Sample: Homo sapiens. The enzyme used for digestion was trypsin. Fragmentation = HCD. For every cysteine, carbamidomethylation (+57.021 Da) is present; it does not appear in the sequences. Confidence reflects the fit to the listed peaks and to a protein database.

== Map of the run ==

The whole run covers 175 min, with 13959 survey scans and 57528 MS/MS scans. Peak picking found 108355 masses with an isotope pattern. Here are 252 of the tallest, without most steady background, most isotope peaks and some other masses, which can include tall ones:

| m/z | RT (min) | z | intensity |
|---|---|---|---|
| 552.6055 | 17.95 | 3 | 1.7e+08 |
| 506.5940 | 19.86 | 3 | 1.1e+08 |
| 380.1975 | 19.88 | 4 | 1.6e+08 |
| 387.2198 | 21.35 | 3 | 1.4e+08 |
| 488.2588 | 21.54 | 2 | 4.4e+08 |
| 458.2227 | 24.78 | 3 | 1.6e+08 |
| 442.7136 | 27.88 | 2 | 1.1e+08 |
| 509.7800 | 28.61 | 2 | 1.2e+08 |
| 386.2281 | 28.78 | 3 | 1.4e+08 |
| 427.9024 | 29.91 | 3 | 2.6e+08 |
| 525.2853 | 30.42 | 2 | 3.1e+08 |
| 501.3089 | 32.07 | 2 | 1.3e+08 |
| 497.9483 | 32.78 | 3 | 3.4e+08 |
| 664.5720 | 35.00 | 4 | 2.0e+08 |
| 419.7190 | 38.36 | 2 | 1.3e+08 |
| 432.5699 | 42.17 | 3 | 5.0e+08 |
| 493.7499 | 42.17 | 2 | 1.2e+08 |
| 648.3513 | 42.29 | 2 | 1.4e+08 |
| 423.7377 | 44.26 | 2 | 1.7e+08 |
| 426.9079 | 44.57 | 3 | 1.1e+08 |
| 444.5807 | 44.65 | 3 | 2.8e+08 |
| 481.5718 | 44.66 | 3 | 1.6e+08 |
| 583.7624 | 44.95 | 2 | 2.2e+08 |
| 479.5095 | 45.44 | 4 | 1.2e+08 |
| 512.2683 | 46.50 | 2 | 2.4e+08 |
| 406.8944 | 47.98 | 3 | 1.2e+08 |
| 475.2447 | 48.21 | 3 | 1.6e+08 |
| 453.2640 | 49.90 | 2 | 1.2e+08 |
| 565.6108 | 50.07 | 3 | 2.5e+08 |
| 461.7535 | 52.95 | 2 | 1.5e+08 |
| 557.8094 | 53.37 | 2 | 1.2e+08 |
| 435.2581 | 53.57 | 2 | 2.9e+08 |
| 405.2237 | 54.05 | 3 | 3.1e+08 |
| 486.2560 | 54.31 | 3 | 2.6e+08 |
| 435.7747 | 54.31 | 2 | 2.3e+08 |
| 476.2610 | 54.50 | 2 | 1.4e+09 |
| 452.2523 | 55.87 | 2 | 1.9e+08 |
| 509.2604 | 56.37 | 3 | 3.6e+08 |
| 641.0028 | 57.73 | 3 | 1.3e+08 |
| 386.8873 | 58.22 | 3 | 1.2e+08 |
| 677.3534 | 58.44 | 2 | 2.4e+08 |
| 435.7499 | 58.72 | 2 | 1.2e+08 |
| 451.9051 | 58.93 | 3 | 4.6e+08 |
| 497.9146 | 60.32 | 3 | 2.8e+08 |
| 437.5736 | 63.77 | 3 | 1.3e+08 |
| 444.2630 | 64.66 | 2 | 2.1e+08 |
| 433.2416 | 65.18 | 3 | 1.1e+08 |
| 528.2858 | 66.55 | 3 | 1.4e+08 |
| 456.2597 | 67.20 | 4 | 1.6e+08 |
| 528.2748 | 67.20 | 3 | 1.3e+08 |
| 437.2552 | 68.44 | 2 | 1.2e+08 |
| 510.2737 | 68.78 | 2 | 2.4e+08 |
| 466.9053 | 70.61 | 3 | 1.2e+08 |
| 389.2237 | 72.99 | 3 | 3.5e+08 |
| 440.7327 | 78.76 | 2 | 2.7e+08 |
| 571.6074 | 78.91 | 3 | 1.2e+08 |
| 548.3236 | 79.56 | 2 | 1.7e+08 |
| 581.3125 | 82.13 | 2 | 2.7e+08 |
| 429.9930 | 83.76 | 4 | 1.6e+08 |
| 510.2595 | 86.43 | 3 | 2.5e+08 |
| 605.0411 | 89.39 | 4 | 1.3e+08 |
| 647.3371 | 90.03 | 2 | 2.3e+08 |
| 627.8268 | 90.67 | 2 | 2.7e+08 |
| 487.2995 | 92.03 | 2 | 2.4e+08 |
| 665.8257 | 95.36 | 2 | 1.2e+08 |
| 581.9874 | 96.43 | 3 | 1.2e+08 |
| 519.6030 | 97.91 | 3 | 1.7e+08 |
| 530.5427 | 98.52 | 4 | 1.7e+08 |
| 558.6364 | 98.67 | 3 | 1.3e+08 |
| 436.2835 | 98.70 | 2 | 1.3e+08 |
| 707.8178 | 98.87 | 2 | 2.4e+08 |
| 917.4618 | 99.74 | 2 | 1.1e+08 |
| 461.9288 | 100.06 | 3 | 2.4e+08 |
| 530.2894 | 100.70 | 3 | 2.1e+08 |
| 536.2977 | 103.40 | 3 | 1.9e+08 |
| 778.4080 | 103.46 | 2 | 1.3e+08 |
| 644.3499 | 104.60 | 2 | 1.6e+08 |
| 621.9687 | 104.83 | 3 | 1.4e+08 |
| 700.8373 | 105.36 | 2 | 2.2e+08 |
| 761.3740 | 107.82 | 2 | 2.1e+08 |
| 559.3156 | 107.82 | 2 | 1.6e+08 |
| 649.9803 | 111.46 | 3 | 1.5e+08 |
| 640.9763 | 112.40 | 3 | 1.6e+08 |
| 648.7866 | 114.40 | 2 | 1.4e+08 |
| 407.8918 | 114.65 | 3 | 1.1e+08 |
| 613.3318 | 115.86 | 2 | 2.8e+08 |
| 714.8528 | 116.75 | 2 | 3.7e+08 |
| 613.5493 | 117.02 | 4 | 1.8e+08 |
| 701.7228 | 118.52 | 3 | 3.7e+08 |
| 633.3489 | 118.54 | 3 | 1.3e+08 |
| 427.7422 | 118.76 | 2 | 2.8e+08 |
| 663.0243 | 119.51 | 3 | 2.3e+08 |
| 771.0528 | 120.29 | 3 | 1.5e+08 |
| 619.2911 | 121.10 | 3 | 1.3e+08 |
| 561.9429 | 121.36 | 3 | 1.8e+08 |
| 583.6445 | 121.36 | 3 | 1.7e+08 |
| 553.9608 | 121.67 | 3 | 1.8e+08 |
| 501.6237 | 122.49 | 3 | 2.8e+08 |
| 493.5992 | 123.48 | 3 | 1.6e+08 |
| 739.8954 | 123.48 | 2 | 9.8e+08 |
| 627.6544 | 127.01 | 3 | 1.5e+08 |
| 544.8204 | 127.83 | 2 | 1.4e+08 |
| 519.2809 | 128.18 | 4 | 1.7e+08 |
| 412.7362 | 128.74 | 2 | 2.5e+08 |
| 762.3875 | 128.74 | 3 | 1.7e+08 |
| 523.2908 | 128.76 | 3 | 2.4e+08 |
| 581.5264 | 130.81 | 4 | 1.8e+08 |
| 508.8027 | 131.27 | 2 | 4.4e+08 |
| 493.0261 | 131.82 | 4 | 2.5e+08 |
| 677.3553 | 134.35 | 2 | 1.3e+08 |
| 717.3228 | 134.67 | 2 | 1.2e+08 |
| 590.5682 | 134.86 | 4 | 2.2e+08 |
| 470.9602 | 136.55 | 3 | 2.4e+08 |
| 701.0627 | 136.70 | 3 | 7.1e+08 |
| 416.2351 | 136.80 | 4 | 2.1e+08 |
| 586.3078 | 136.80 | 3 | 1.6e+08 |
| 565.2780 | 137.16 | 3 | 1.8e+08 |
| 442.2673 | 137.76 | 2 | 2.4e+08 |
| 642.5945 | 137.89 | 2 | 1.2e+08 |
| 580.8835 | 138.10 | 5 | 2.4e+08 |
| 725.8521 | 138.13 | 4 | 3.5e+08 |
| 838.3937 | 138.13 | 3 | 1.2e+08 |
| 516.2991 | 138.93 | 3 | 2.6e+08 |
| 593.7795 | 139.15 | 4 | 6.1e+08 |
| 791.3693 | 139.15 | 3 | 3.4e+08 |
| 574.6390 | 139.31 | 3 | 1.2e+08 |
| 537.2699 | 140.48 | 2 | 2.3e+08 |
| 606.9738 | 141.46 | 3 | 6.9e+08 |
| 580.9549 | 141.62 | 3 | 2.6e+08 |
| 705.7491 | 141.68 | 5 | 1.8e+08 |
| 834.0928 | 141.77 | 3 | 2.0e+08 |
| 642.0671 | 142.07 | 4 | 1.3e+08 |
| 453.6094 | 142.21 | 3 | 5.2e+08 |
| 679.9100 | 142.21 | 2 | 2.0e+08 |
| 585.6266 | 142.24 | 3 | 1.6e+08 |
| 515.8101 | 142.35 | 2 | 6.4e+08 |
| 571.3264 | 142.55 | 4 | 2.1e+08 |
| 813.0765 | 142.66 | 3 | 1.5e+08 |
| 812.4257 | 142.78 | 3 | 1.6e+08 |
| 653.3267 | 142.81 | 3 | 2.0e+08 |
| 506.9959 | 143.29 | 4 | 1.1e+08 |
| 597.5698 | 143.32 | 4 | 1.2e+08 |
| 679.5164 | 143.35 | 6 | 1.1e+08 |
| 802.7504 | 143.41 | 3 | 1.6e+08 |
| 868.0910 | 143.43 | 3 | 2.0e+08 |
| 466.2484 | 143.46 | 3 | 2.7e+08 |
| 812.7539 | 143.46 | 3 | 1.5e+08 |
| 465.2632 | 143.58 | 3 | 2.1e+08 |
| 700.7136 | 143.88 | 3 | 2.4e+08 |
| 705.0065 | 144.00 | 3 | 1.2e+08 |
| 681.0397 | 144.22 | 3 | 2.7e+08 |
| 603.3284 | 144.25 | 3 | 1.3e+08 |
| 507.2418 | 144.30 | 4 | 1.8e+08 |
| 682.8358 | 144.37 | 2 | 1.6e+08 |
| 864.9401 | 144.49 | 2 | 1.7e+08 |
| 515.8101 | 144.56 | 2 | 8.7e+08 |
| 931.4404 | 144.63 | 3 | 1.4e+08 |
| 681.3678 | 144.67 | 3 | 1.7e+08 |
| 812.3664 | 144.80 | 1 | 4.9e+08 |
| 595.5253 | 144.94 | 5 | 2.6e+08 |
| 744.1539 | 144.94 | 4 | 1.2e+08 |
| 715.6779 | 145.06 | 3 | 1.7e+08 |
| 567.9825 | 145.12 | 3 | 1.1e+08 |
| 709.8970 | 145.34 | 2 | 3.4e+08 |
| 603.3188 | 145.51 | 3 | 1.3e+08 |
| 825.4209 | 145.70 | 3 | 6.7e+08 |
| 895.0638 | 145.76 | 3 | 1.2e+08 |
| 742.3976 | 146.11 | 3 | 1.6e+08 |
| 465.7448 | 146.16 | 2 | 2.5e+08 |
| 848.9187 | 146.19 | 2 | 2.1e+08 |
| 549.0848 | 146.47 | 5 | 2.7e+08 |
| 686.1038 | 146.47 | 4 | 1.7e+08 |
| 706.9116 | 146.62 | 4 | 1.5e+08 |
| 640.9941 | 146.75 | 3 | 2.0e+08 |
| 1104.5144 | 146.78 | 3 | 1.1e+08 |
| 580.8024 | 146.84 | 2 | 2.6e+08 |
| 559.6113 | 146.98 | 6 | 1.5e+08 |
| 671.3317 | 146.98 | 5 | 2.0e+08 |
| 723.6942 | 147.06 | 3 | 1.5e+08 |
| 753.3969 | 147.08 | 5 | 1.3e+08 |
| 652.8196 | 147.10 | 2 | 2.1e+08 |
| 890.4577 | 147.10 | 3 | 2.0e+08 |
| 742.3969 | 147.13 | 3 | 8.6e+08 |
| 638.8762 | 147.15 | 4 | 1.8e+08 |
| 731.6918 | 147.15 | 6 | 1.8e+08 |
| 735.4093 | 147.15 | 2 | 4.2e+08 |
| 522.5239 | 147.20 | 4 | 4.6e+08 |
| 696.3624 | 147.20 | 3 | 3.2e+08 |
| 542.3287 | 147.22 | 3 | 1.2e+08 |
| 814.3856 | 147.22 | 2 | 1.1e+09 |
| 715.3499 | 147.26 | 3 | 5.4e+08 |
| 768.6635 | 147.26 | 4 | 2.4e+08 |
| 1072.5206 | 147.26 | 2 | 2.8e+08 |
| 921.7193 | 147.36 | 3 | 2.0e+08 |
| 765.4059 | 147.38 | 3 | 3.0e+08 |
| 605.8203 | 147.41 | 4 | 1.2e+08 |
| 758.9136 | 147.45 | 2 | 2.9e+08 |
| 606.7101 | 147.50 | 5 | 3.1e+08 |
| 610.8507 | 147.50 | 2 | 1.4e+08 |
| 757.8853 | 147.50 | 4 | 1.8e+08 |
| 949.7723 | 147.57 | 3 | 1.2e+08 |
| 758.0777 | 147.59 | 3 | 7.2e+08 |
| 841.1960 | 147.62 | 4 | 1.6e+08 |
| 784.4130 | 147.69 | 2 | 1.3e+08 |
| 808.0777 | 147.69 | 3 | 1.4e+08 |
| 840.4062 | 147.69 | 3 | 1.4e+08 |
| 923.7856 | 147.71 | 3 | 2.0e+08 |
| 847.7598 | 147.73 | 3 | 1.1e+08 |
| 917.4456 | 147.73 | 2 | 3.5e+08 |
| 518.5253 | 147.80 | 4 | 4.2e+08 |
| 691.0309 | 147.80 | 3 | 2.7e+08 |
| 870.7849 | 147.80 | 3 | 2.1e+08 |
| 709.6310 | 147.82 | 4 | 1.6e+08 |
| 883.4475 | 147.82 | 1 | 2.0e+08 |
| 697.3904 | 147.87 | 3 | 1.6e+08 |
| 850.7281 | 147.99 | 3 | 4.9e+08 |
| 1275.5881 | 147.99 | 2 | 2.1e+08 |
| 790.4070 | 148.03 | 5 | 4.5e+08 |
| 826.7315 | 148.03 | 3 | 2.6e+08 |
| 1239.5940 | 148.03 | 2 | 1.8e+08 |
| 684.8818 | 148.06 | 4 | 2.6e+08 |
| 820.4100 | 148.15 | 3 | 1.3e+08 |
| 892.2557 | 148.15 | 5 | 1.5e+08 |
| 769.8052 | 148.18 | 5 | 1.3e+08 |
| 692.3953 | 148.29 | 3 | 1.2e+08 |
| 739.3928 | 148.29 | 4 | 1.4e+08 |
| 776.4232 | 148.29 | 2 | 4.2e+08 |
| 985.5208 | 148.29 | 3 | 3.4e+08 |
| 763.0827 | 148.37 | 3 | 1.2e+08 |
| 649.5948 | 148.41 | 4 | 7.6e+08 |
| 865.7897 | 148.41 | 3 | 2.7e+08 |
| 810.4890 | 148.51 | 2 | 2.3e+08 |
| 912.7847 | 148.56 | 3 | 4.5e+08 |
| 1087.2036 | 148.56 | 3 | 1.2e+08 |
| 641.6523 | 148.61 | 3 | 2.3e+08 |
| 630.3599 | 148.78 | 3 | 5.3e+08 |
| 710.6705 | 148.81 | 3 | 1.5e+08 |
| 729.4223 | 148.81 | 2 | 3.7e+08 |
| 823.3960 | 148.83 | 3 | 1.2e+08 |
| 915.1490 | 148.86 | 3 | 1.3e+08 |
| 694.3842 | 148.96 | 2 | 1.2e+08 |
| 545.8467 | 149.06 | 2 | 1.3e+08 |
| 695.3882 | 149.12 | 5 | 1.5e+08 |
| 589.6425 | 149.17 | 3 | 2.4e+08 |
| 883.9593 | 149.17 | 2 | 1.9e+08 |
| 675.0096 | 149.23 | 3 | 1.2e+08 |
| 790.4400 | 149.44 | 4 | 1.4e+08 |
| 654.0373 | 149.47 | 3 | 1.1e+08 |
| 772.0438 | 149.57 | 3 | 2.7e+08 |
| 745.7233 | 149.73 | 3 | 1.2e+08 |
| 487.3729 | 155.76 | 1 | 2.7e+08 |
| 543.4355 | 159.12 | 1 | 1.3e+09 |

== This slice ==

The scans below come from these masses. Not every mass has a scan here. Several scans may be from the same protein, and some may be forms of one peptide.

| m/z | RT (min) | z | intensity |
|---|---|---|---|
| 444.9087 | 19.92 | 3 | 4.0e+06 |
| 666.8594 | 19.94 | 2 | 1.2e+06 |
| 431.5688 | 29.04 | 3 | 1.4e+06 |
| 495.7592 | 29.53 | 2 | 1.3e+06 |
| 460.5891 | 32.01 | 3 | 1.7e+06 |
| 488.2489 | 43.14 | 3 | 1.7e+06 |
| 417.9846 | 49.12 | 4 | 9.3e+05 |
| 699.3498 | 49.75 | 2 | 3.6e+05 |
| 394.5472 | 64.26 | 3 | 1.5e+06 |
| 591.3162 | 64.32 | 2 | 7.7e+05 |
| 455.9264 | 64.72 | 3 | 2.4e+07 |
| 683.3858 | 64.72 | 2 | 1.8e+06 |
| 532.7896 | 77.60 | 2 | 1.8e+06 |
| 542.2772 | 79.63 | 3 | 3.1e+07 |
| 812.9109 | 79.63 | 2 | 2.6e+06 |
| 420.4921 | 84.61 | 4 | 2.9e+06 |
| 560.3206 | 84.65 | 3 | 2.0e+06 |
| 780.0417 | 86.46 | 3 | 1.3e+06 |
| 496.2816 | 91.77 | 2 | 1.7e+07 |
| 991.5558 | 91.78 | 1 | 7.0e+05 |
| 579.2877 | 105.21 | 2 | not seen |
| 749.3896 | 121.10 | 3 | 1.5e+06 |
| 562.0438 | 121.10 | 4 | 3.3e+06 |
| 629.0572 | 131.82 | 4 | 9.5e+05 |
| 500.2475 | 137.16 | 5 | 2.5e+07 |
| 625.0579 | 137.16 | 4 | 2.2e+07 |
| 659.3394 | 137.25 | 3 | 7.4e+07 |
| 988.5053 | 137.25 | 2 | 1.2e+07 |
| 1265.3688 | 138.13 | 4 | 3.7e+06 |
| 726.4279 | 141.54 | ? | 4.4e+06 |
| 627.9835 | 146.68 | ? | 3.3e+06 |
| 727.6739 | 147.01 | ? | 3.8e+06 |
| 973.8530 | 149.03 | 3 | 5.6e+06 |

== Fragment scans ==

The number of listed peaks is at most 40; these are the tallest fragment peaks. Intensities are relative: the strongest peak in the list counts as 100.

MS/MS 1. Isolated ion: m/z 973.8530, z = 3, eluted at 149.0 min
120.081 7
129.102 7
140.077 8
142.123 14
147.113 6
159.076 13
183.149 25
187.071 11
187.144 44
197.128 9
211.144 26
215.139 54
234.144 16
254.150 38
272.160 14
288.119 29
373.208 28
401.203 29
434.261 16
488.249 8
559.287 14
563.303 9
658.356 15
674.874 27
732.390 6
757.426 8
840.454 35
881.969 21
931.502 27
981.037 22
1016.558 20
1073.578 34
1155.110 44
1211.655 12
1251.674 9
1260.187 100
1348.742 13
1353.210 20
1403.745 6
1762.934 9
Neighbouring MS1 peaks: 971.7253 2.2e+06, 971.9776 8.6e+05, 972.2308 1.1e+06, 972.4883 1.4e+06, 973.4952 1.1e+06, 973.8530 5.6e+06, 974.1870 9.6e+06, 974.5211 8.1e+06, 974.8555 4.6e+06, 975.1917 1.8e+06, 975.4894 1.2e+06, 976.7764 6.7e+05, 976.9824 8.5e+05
Suggested sequence: ITGEPLYNAVVWLDLRTQSTVESLSK
How sure: 0.99
Protein: Glycerol kinase (GK, P32189) (or a close relative)
Labelled peaks:
* 147.113 = y1
* 234.144 = y2
* 434.261 = y4
* 563.303 = y5
* 1348.742 = y12
* 674.874 = y12 2+
* 732.390 = y13 2+
* 1762.934 = y15
* 881.969 = y15 2+
* 931.502 = y16 2+
* 981.037 = y17 2+
* 1016.558 = y18 2+
* 1073.578 = y19 2+
* 1155.110 = y20 2+
* 1211.655 = y21 2+
* 1260.187 = y22 2+
* 1353.210 = y24 2+
* 1403.745 = y25 2+
* 215.139 = b2
* 272.160 = b3
* 401.203 = b4
* 129.102 = y1-H2O
* 373.208 = y7-H2O 2+
* 1251.674 = y22-NH3 2+
* 197.128 = b2-H2O
* 254.150 = b3-H2O
* 187.144 = a2
* 159.076 = internal-TG
* 183.149 = internal-PL-CO
* 187.071 = internal-GE
* 211.144 = internal-PL
* 288.119 = internal-TGE
* 488.249 = internal-PLYN
* 559.287 = internal-PLYNA
* 658.356 = internal-PLYNAV

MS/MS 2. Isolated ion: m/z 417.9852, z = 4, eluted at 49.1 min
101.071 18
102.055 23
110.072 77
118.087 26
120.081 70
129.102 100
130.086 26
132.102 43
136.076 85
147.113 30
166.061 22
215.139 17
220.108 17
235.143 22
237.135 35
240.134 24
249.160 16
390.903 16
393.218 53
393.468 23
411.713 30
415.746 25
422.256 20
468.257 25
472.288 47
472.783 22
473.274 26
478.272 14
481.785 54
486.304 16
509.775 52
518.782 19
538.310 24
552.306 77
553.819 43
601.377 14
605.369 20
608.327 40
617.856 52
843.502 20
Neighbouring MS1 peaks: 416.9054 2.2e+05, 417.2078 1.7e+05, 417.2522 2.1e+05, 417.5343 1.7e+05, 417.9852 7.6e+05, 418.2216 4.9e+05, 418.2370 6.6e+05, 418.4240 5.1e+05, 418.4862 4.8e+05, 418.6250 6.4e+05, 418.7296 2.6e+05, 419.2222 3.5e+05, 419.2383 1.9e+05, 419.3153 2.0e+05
Suggested sequence: VHFDAQKEIVRAQK
How sure: 0.90
Protein: DnaJ homolog subfamily C member 28 (DNAJC28, Q9NX36)
Labelled peaks:
* 147.113 = y1
* 601.377 = y5
* 843.502 = y7
* 422.256 = y7 2+
* 486.304 = y8 2+
* 390.903 = y10 3+
* 478.272 = y12 3+
* 393.218 = y13 4+
* 237.135 = b2
* 129.102 = y1-H2O
* 130.086 = y1-NH3
* 101.071 = Q immonium
* 102.055 = E immonium
* 110.072 = H immonium
* 120.081 = F immonium
* 393.468 = y13 4+ 13C

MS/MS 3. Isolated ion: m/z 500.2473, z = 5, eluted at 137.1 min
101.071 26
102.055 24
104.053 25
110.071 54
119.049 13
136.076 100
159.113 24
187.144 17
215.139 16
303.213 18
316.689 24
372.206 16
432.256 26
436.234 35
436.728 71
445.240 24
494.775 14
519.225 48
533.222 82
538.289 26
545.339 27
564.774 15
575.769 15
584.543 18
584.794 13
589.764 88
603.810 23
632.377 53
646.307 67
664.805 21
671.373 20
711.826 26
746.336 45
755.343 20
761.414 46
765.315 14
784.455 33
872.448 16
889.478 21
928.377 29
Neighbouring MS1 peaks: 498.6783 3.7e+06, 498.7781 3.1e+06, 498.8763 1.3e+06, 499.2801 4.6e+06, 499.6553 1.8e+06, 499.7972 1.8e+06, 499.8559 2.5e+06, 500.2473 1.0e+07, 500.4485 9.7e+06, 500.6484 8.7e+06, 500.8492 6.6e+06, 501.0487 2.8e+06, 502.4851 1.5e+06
Suggested sequence: YERDSNYHLLMSVQESLERK
How sure: 0.99
Protein: Glutamate dehydrogenase 1, mitochondrial (GLUD1, P00367)
Labelled peaks:
* 303.213 = y2
* 432.256 = y3
* 545.339 = y4
* 632.377 = y5
* 316.689 = y5 2+
* 761.414 = y6
* 889.478 = y7
* 445.240 = y7 2+
* 494.775 = y8 2+
* 538.289 = y9 2+
* 603.810 = y10 2+
* 765.315 = b6
* 928.377 = b7
* 533.222 = b8 2+
* 589.764 = b9 2+
* 646.307 = b10 2+
* 711.826 = b11 2+
* 755.343 = b12 2+
* 372.206 = y6-H2O 2+
* 872.448 = y7-NH3
* 436.234 = y7-H2O 2+
* 436.728 = y7-NH3 2+
* 746.336 = b12-H2O 2+
* 101.071 = Q immonium
* 102.055 = E immonium
* 104.053 = M immonium
* 110.071 = H immonium
* 136.076 = Y immonium

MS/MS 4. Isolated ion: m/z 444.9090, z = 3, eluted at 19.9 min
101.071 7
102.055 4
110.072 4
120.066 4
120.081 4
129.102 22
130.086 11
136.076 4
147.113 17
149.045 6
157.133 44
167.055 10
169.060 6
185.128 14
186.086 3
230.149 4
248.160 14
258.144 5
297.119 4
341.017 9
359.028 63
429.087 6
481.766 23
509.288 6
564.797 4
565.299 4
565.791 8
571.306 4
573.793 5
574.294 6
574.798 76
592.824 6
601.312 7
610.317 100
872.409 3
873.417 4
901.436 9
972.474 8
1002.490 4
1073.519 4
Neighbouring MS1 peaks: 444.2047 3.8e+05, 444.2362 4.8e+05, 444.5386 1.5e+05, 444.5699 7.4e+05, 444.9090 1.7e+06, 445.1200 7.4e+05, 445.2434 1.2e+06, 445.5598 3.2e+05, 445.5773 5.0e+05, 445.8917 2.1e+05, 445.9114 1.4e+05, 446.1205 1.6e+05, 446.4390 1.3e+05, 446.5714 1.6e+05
Suggested sequence: LAGEIRETSQTK
How sure: 0.90
Protein: AP-2 complex subunit sigma (AP2S1, P53680)
Labelled peaks:
* 147.113 = y1
* 248.160 = y2
* 481.766 = y8 2+
* 574.798 = y10 2+
* 610.317 = y11 2+
* 185.128 = b2
* 129.102 = y1-H2O
* 130.086 = y1-NH3
* 230.149 = y2-H2O
* 565.791 = y10-H2O 2+
* 601.312 = y11-H2O 2+
* 157.133 = a2
* 101.071 = Q immonium
* 102.055 = E immonium

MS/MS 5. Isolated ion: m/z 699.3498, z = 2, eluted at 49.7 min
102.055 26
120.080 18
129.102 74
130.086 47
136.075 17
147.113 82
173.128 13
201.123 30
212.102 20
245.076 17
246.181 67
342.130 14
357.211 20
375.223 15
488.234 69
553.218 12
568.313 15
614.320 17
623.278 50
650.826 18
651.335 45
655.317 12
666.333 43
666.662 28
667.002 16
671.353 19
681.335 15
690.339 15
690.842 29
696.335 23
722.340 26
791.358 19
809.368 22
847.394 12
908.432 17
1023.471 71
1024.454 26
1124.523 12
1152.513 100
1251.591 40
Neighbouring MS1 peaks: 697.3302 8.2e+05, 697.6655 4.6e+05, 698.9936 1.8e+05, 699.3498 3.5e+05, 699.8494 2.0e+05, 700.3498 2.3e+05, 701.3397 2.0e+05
Suggested sequence: RYSTDVSVDEVK
How sure: 0.99
Protein: Glutamate dehydrogenase 1, mitochondrial (GLUD1, P00367) (or a close relative)
Labelled peaks:
* 147.113 = y1
* 246.181 = y2
* 375.223 = y3
* 623.278 = b5
* 722.340 = b6
* 809.368 = b7
* 908.432 = b8
* 1023.471 = b9
* 1152.513 = b10
* 1251.591 = b11
* 129.102 = y1-H2O
* 130.086 = y1-NH3
* 357.211 = y3-H2O
* 791.358 = b7-H2O
* 1124.523 = a10
* 690.339 = precursor-H2O 2+
* 690.842 = precursor-NH3 2+
* 245.076 = internal-DE
* 102.055 = E immonium
* 136.075 = Y immonium

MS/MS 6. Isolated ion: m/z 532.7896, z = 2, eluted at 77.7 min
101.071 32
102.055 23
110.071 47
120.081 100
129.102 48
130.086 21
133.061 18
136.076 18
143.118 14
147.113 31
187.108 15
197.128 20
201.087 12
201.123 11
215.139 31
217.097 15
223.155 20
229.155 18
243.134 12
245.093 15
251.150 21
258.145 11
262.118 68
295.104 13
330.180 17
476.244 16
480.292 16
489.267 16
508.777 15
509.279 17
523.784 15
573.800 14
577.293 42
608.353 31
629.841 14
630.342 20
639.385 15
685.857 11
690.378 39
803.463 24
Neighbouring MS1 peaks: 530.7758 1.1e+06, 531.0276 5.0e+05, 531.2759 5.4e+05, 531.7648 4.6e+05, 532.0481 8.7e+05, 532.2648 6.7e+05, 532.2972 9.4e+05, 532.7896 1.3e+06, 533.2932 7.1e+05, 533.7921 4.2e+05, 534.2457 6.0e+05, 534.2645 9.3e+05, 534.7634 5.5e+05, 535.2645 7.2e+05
Suggested sequence: FNILTSNQK
How sure: 0.99
Protein: Signal transducer and activator of transcription 2 (STAT2, P52630)
Labelled peaks:
* 147.113 = y1
* 476.244 = y4
* 577.293 = y5
* 690.378 = y6
* 803.463 = y7
* 262.118 = b2
* 129.102 = y1-H2O
* 130.086 = y1-NH3
* 258.145 = y2-NH3
* 245.093 = b2-NH3
* 523.784 = precursor-H2O 2+
* 101.071 = Q immonium
* 120.081 = F immonium

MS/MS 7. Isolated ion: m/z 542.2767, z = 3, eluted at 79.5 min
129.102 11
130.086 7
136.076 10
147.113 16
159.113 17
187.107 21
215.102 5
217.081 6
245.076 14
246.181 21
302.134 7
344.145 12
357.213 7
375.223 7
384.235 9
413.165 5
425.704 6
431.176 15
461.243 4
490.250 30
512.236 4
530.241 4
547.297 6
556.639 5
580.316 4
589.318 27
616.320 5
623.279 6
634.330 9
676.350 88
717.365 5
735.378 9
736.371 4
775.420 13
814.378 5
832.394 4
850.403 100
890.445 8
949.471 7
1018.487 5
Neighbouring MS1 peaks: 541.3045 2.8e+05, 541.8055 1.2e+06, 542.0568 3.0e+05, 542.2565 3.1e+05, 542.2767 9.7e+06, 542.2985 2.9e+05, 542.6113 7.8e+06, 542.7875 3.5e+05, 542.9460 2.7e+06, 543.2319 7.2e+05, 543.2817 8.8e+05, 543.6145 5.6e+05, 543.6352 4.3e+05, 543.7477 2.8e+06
Relative to scan 5, the neutral mass is about 227.12 Da heavier. Recurring here: scan 5's y1, y2 and y3. Shifted by that mass: that scan's b5 to 850.403 (b8 here), b6 to 949.471 (b9 here).
Suggested sequence: GGIRYSTDVSVDEVK
How sure: 0.99
Protein: Glutamate dehydrogenase 1, mitochondrial (GLUD1, P00367) (or a close relative)
Labelled peaks:
* 147.113 = y1
* 246.181 = y2
* 375.223 = y3
* 490.250 = y4
* 589.318 = y5
* 676.350 = y6
* 775.420 = y7
* 890.445 = y8
* 384.235 = b4
* 547.297 = b5
* 634.330 = b6
* 735.378 = b7
* 850.403 = b8
* 425.704 = b8 2+
* 949.471 = b9
* 129.102 = y1-H2O
* 130.086 = y1-NH3
* 357.213 = y3-H2O
* 616.320 = b6-H2O
* 717.365 = b7-H2O
* 832.394 = b8-H2O
* 1018.487 = b10-H2O
* 159.113 = internal-VS-CO
* 187.107 = internal-VS
* 215.102 = internal-DV
* 217.081 = internal-TD
* 245.076 = internal-DE
* 302.134 = internal-DVS
* 344.145 = internal-VDE
* 431.176 = internal-SVDE
* 136.076 = Y immonium

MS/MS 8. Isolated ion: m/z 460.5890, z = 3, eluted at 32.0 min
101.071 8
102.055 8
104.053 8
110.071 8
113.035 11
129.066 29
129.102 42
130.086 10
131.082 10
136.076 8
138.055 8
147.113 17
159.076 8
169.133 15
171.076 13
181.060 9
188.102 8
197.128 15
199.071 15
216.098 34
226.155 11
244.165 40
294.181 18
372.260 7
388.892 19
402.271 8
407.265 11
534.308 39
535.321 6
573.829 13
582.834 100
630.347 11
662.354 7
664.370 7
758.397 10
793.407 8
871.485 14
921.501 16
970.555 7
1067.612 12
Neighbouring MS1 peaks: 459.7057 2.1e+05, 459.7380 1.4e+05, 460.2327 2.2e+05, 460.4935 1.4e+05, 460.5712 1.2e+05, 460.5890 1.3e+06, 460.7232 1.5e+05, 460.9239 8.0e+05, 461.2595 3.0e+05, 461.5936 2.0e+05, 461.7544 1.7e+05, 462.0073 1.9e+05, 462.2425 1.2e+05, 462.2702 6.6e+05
Suggested sequence: TNPPVIQEEKPK
How sure: 0.99
Protein: Protein disulfide-isomerase A3 (PDIA3, P30101)
Labelled peaks:
* 147.113 = y1
* 244.165 = y2
* 372.260 = y3
* 630.347 = y5
* 758.397 = y6
* 871.485 = y7
* 970.555 = y8
* 1067.612 = y9
* 534.308 = y9 2+
* 582.834 = y10 2+
* 388.892 = y10 3+
* 216.098 = b2
* 129.102 = y1-H2O
* 130.086 = y1-NH3
* 226.155 = y2-H2O
* 573.829 = y10-H2O 2+
* 199.071 = b2-NH3
* 188.102 = a2
* 169.133 = internal-PV-CO
* 197.128 = internal-PV
* 294.181 = internal-PPV
* 407.265 = internal-PPVI
* 535.321 = internal-PPVIQ
* 664.370 = internal-PPVIQE
* 101.071 = Q immonium
* 102.055 = E immonium

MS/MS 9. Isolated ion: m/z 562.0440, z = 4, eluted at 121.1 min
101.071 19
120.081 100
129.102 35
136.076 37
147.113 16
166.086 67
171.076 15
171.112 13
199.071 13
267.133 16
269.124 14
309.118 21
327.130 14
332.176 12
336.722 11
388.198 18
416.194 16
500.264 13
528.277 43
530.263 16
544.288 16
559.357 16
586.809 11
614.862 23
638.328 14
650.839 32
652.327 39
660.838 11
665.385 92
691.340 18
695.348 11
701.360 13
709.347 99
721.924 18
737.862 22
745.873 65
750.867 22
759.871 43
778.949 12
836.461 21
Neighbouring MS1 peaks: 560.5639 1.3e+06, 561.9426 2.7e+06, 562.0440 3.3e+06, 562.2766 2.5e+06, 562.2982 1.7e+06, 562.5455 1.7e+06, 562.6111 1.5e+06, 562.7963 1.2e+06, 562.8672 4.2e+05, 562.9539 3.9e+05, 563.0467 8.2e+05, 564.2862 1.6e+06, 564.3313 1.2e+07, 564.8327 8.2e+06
Suggested sequence: ESQTQDNITVRWDLGLNKK
How sure: 0.90
Protein: Regulator of nonsense transcripts 1 (UPF1, Q92900)
Labelled peaks:
* 147.113 = y1
* 559.357 = y5
* 336.722 = y6 2+
* 614.862 = y10 2+
* 665.385 = y11 2+
* 721.924 = y12 2+
* 778.949 = y13 2+
* 836.461 = y14 2+
* 129.102 = y1-H2O
* 199.071 = b2-H2O
* 327.130 = b3-H2O
* 101.071 = Q immonium

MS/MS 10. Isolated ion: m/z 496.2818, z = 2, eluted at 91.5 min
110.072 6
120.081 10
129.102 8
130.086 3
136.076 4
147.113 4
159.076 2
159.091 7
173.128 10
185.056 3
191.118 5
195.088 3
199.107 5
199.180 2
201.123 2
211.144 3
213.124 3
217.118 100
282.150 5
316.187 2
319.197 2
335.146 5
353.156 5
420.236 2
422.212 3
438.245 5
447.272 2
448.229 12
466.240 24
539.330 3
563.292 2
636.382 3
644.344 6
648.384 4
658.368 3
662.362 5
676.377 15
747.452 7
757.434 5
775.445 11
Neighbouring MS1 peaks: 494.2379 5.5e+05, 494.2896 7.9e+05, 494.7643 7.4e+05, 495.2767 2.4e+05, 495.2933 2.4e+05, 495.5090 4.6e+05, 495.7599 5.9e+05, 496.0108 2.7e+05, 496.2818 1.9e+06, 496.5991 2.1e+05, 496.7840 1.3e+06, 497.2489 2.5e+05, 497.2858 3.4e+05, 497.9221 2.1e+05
Suggested sequence: HGGTIPIVPT
How sure: 0.99
Protein: Glutamate dehydrogenase 1, mitochondrial (GLUD1, P00367) (or a close relative)
Labelled peaks:
* 217.118 = y2
* 316.187 = y3
* 195.088 = b2
* 353.156 = b4
* 466.240 = b5
* 563.292 = b6
* 282.150 = b6 2+
* 676.377 = b7
* 775.445 = b8
* 199.107 = y2-H2O
* 335.146 = b4-H2O
* 448.229 = b5-H2O
* 658.368 = b7-H2O
* 757.434 = b8-H2O
* 438.245 = a5
* 648.384 = a7
* 747.452 = a8
* 159.076 = internal-GT
* 211.144 = internal-IP
* 110.072 = H immonium

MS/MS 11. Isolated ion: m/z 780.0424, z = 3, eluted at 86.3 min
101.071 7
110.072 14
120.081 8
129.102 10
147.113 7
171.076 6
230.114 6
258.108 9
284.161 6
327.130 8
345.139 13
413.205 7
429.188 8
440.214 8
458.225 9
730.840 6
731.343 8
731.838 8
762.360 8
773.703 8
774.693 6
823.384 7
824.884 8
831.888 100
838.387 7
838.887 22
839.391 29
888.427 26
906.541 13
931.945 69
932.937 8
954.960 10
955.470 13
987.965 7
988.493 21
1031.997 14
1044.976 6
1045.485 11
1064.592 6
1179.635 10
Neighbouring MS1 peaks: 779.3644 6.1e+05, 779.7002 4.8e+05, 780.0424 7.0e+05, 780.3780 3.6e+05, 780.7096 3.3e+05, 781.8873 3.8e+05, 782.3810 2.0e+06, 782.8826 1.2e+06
Suggested sequence: QYHPDSGSNTADSATFIRIEK as its M+1 isotope
How sure: 0.90
Protein: DnaJ homolog subfamily C member 28 (DNAJC28, Q9NX36)
Labelled peaks:
* 147.113 = y1
* 906.541 = y7
* 1179.635 = y10
* 954.960 = y18 2+
* 429.188 = b3
* 129.102 = y1-H2O
* 101.071 = a1
* 773.703 = precursor-H2O 3+
* 110.072 = H immonium
* 120.081 = F immonium
* 955.470 = y18 2+ 13C

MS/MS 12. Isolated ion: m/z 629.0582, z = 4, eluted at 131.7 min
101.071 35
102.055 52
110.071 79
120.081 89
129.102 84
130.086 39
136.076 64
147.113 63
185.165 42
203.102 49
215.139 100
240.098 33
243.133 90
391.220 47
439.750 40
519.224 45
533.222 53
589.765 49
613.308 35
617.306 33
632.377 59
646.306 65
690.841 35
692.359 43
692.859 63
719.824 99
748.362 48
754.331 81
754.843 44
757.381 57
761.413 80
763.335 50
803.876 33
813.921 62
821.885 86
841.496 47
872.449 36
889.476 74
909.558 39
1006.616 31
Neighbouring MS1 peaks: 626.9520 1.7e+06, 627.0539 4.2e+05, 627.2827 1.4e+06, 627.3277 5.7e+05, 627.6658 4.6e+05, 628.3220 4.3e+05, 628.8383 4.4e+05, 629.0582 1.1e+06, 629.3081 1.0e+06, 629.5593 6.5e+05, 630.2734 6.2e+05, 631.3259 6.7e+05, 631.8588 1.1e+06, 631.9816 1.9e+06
Compared with scan 3, the neutral mass is about 16.00 Da heavier. Recurring here: scan 3's b8 2+, b9 2+, b10 2+, y5, y6 and y7. Moved by the same mass, divided by the ion's charge: scan 3's b11 2+ to 719.824, b12 2+ to 763.335.
Suggested sequence: YERDSNYHLLM(+15.99)SVQESLERK
How sure: 0.90
Protein: Glutamate dehydrogenase 1, mitochondrial (GLUD1, P00367)
Labelled peaks:
* 147.113 = y1
* 632.377 = y5
* 761.413 = y6
* 889.476 = y7
* 533.222 = b8 2+
* 589.765 = b9 2+
* 646.306 = b10 2+
* 719.824 = b11 2+
* 763.335 = b12 2+
* 129.102 = y1-H2O
* 130.086 = y1-NH3
* 872.449 = y7-NH3
* 754.331 = b12-H2O 2+
* 803.876 = b13-H2O 2+
* 215.139 = internal-LE-CO
* 243.133 = internal-LE
* 101.071 = Q immonium
* 102.055 = E immonium
* 110.071 = H immonium
* 136.076 = Y immonium

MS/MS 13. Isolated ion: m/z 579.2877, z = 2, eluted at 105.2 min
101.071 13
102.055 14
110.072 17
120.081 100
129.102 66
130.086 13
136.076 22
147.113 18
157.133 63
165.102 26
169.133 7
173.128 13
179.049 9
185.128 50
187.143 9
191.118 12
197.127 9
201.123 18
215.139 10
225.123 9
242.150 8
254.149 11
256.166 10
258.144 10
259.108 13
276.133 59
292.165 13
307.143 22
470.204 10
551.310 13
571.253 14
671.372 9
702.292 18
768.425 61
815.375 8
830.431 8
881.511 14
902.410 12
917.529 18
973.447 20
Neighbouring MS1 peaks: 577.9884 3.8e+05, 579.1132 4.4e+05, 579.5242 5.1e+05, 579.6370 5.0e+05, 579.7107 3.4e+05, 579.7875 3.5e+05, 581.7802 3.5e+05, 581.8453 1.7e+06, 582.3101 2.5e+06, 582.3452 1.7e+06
Suggested sequence: ALASLMTYKC
How sure: 0.99
Protein: Glutamate dehydrogenase 1, mitochondrial (GLUD1, P00367) (or a close relative)
Labelled peaks:
* 179.049 = y1
* 307.143 = y2
* 470.204 = y3
* 571.253 = y4
* 702.292 = y5
* 815.375 = y6
* 902.410 = y7
* 973.447 = y8
* 185.128 = b2
* 256.166 = b3
* 157.133 = a2
* 136.076 = Y immonium

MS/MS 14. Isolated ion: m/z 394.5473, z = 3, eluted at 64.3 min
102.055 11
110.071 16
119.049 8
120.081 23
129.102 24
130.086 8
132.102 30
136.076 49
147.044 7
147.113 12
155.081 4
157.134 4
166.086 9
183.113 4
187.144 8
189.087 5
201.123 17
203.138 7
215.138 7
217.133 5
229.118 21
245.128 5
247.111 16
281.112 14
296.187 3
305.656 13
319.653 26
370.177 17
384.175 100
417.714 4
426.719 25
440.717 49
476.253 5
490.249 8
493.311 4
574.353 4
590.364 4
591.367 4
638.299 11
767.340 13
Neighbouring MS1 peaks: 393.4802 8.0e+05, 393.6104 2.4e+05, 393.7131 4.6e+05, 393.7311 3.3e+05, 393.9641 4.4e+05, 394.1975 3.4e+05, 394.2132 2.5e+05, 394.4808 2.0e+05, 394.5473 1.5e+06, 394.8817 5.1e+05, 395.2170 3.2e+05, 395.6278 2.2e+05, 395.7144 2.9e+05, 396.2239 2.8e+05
Suggested sequence: NRETHEIVAL
How sure: 0.99
Protein: Cyclin-dependent kinase 5 (CDK5, Q00535)
Labelled peaks:
* 132.102 = y1
* 203.138 = y2
* 638.299 = b5
* 319.653 = b5 2+
* 767.340 = b6
* 384.175 = b6 2+
* 440.717 = b7 2+
* 490.249 = b8 2+
* 102.055 = E immonium
* 110.071 = H immonium

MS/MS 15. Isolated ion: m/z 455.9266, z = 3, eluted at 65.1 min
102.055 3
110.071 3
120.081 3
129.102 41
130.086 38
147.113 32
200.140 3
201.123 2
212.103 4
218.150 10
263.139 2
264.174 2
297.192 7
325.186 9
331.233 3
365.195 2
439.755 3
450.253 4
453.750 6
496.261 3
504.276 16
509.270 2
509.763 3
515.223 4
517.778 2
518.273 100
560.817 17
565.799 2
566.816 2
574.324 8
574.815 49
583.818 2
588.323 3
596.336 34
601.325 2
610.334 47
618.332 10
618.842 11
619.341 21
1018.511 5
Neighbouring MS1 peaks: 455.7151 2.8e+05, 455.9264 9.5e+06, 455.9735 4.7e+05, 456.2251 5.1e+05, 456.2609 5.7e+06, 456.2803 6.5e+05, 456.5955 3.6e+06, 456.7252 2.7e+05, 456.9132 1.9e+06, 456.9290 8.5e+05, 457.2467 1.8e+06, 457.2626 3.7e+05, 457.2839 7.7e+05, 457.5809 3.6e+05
Suggested sequence: ITRRFTMELAK
How sure: 0.99
Protein: Glutamate dehydrogenase 1, mitochondrial (GLUD1, P00367) (or a close relative)
Labelled peaks:
* 147.113 = y1
* 218.150 = y2
* 331.233 = y3
* 264.174 = b4 2+
* 453.750 = b7 2+
* 518.273 = b8 2+
* 574.815 = b9 2+
* 610.334 = b10 2+
* 129.102 = y1-H2O
* 130.086 = y1-NH3
* 200.140 = y2-H2O
* 201.123 = y2-NH3
* 618.332 = y10-NH3 2+
* 1018.511 = b8-NH3
* 509.270 = b8-H2O 2+
* 509.763 = b8-NH3 2+
* 601.325 = b10-H2O 2+
* 450.253 = precursor-NH3 3+
* 102.055 = E immonium
* 120.081 = F immonium

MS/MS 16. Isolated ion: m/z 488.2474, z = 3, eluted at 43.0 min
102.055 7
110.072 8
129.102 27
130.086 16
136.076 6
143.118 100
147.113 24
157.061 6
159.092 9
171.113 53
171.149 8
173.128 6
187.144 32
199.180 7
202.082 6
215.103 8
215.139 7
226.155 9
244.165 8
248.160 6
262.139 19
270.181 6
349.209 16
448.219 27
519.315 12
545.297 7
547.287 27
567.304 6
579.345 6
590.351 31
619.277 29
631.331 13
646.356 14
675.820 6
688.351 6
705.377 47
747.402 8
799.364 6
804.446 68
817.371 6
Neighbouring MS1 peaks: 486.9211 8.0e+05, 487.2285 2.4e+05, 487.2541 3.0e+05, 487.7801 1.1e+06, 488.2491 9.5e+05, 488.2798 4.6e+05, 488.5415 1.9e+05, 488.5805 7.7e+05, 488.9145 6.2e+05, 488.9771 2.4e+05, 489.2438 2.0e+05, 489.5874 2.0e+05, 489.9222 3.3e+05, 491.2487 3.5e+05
Suggested sequence: SNQRETTVVWDK
How sure: 0.99
Protein: Glycerol kinase (GK, P32189) (or a close relative)
Labelled peaks:
* 147.113 = y1
* 262.139 = y2
* 448.219 = y3
* 547.287 = y4
* 646.356 = y5
* 747.402 = y6
* 567.304 = y9 2+
* 631.331 = y10 2+
* 688.351 = y11 2+
* 202.082 = b2
* 129.102 = y1-H2O
* 130.086 = y1-NH3
* 799.364 = b7-H2O
* 102.055 = E immonium
* 159.092 = W immonium

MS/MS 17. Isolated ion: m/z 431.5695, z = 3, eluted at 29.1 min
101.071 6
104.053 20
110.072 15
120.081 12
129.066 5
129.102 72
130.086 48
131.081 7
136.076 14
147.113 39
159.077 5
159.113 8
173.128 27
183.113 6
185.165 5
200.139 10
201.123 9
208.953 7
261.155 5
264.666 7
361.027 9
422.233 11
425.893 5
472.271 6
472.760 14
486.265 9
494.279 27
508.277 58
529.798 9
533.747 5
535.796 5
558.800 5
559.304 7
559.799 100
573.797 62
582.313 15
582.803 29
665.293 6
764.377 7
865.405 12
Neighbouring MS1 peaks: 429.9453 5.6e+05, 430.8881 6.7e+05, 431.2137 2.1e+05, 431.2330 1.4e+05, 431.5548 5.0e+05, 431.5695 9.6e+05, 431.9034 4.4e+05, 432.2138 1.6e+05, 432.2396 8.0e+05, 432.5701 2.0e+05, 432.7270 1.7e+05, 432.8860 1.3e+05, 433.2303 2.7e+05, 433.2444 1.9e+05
Suggested sequence: SARQIMRTAMK
How sure: 0.99
Protein: Glutamate dehydrogenase 1, mitochondrial (GLUD1, P00367)
Labelled peaks:
* 147.113 = y1
* 159.077 = b2
* 422.233 = b7 2+
* 472.760 = b8 2+
* 508.277 = b9 2+
* 573.797 = b10 2+
* 129.102 = y1-H2O
* 130.086 = y1-NH3
* 559.304 = y9-NH3 2+
* 131.081 = a2
* 425.893 = precursor-NH3 3+
* 101.071 = Q immonium
* 104.053 = M immonium

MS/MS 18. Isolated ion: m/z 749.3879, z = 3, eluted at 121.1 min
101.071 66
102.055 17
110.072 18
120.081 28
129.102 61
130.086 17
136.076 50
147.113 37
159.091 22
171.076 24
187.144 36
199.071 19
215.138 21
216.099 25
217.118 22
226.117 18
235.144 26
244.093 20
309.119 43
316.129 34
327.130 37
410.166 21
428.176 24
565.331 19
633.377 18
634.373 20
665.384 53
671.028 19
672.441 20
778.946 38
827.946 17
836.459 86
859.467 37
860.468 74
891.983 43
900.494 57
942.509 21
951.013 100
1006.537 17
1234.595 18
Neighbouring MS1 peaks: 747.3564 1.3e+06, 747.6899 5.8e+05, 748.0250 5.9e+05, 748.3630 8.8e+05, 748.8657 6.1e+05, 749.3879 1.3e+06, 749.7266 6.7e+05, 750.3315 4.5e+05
Suggested sequence: ESQTQDNITVRWDLGLNKK as its M+1 isotope
How sure: 0.90
Protein: Regulator of nonsense transcripts 1 (UPF1, Q92900)
Labelled peaks:
* 147.113 = y1
* 672.441 = y6
* 565.331 = y9 2+
* 665.384 = y11 2+
* 778.946 = y13 2+
* 836.459 = y14 2+
* 900.494 = y15 2+
* 951.013 = y16 2+
* 129.102 = y1-H2O
* 130.086 = y1-NH3
* 827.946 = y14-NH3 2+
* 891.983 = y15-NH3 2+
* 942.509 = y16-NH3 2+
* 1006.537 = y17-NH3 2+
* 199.071 = b2-H2O
* 327.130 = b3-H2O
* 428.176 = b4-H2O
* 102.055 = a1
* 187.144 = internal-IT-CO
* 215.138 = internal-IT
* 216.099 = internal-SQ
* 244.093 = internal-QD
* 101.071 = Q immonium
* 159.091 = W immonium

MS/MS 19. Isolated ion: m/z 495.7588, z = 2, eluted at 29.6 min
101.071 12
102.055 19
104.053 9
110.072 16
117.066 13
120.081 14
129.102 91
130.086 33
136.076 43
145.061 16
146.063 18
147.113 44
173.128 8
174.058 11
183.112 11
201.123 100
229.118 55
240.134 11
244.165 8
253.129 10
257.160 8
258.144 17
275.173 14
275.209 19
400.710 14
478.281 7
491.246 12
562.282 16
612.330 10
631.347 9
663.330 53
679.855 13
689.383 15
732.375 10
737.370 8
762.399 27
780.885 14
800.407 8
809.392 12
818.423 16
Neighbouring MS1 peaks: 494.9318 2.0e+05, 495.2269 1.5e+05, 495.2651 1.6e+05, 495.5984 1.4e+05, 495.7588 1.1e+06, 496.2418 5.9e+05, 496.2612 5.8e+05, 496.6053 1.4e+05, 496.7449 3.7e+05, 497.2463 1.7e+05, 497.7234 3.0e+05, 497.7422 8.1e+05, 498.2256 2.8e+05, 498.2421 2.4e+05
Suggested sequence: DLVTATDQK
How sure: 0.99
Protein: Inositol monophosphatase 1 (IMPA1, P29218)
Labelled peaks:
* 147.113 = y1
* 275.173 = y2
* 491.246 = y4
* 562.282 = y5
* 663.330 = y6
* 762.399 = y7
* 229.118 = b2
* 129.102 = y1-H2O
* 130.086 = y1-NH3
* 257.160 = y2-H2O
* 258.144 = y2-NH3
* 201.123 = a2
* 101.071 = Q immonium

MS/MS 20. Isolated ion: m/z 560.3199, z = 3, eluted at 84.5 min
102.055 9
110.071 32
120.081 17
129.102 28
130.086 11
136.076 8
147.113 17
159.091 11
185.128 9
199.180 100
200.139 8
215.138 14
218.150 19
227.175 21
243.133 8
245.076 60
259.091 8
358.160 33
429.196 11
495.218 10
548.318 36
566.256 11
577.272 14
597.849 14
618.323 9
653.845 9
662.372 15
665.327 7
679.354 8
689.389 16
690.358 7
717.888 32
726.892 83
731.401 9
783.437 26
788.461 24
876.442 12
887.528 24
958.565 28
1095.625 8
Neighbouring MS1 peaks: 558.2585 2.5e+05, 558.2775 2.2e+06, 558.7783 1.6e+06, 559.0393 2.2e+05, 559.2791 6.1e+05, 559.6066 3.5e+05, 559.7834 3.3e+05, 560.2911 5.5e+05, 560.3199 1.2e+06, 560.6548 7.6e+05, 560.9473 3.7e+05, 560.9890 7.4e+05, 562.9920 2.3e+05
Suggested sequence: LIEEVHAVVTVRDAK
How sure: 0.99
Protein: AP-2 complex subunit sigma (AP2S1, P53680)
Labelled peaks:
* 147.113 = y1
* 218.150 = y2
* 689.389 = y6
* 788.461 = y7
* 887.528 = y8
* 958.565 = y9
* 1095.625 = y10
* 548.318 = y10 2+
* 597.849 = y11 2+
* 662.372 = y12 2+
* 726.892 = y13 2+
* 783.437 = y14 2+
* 227.175 = b2
* 731.401 = b13 2+
* 129.102 = y1-H2O
* 130.086 = y1-NH3
* 200.139 = y2-H2O
* 717.888 = y13-H2O 2+
* 199.180 = a2
* 215.138 = internal-IE-CO
* 243.133 = internal-IE
* 259.091 = internal-EE
* 358.160 = internal-EEV
* 495.218 = internal-EEVH
* 102.055 = E immonium
* 110.071 = H immonium

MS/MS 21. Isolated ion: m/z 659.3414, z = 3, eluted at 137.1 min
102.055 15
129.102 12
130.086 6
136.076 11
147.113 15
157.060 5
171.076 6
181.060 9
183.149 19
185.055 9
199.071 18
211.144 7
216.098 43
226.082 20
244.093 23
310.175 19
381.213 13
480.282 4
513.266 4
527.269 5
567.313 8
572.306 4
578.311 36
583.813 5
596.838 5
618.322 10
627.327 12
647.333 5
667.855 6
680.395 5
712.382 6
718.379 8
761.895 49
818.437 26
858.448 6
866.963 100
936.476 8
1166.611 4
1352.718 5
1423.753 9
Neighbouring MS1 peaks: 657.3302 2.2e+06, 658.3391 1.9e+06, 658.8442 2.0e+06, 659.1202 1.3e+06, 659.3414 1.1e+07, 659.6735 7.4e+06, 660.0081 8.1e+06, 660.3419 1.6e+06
Suggested sequence: NEPLSNEERNLLSVAYK
How sure: 0.99
Protein: 14-3-3 protein gamma (YWHAG, P61981)
Labelled peaks:
* 147.113 = y1
* 310.175 = y2
* 381.213 = y3
* 480.282 = y4
* 567.313 = y5
* 680.395 = y6
* 596.838 = y10 2+
* 718.379 = y12 2+
* 761.895 = y13 2+
* 818.437 = y14 2+
* 866.963 = y15 2+
* 578.311 = y15 3+
* 244.093 = b2
* 129.102 = y1-H2O
* 130.086 = y1-NH3
* 858.448 = y15-NH3 2+
* 226.082 = b2-H2O
* 216.098 = a2
* 183.149 = internal-PL-CO
* 211.144 = internal-PL
* 102.055 = E immonium
* 136.076 = Y immonium

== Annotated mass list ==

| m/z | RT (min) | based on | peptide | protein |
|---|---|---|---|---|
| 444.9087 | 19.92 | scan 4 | LAGEIRETSQTK | AP2S1 |
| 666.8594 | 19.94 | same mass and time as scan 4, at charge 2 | LAGEIRETSQTK | AP2S1 |
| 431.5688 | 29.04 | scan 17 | SARQIMRTAMK | GLUD1 |
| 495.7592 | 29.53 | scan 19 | DLVTATDQK | IMPA1 |
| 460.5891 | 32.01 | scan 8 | TNPPVIQEEKPK | PDIA3 |
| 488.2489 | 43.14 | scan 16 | SNQRETTVVWDK | GK (or a close relative) |
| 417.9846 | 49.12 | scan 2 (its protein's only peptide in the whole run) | VHFDAQKEIVRAQK | DNAJC28 (rests on one peptide) |
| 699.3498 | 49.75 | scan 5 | RYSTDVSVDEVK | GLUD1 (or a close relative) |
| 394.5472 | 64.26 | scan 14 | NRETHEIVAL | CDK5 |
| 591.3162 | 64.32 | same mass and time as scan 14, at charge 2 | NRETHEIVAL | CDK5 |
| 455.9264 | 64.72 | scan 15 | ITRRFTMELAK | GLUD1 (or a close relative) |
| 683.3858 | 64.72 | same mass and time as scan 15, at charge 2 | ITRRFTMELAK | GLUD1 (or a close relative) |
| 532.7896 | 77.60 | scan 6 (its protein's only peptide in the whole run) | FNILTSNQK | STAT2 (rests on one peptide) |
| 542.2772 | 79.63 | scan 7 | GGIRYSTDVSVDEVK | GLUD1 (or a close relative) |
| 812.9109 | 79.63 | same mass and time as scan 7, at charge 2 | GGIRYSTDVSVDEVK | GLUD1 (or a close relative) |
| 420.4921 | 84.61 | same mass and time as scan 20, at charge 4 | LIEEVHAVVTVRDAK | AP2S1 |
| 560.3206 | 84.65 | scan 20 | LIEEVHAVVTVRDAK | AP2S1 |
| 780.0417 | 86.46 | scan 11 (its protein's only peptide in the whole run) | QYHPDSGSNTADSATFIRIEK as its M+1 isotope | DNAJC28 (rests on one peptide) |
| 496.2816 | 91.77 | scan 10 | HGGTIPIVPT | GLUD1 (or a close relative) |
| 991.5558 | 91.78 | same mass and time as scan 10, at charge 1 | HGGTIPIVPT | GLUD1 (or a close relative) |
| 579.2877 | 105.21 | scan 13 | ALASLMTYKC | GLUD1 (or a close relative) |
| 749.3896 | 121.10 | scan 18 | ESQTQDNITVRWDLGLNKK as its M+1 isotope | UPF1 |
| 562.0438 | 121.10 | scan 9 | ESQTQDNITVRWDLGLNKK | UPF1 |
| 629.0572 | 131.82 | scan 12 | YERDSNYHLLM(+15.99)SVQESLERK | GLUD1 |
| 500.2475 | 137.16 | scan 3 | YERDSNYHLLMSVQESLERK | GLUD1 |
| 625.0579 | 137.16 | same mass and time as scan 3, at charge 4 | YERDSNYHLLMSVQESLERK | GLUD1 |
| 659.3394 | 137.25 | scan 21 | NEPLSNEERNLLSVAYK | YWHAG |
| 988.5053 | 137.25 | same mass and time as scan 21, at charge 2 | NEPLSNEERNLLSVAYK | YWHAG |
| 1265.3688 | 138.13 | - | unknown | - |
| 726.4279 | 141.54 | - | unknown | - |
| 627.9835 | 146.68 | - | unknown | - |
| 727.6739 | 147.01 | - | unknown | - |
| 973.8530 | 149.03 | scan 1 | ITGEPLYNAVVWLDLRTQSTVESLSK | GK (or a close relative) |

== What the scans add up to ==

- Scans 1 and 16: 2 peptides of Glycerol kinase (GK, P32189). These scans cover residues 91-128 of its 559 residues. Each could also come from a close relative.
- Scans 2 and 11: 2 peptides of DnaJ homolog subfamily C member 28 (DNAJC28, Q9NX36). These scans cover residues 77-97 and 326-339 of its 388 residues.
- Scans 3, 5, 7, 10, 12, 13, 15 and 17: 7 peptides of Glutamate dehydrogenase 1, mitochondrial (GLUD1, P00367). These scans cover residues 148-172, 201-211, 458-477, 481-490 and 517-527 of its 558 residues. 5 of the peptides could also come from a close relative.
- Scans 4 and 20: 2 peptides of AP-2 complex subunit sigma (AP2S1, P53680). These scans cover residues 31-45 and 119-130 of its 142 residues.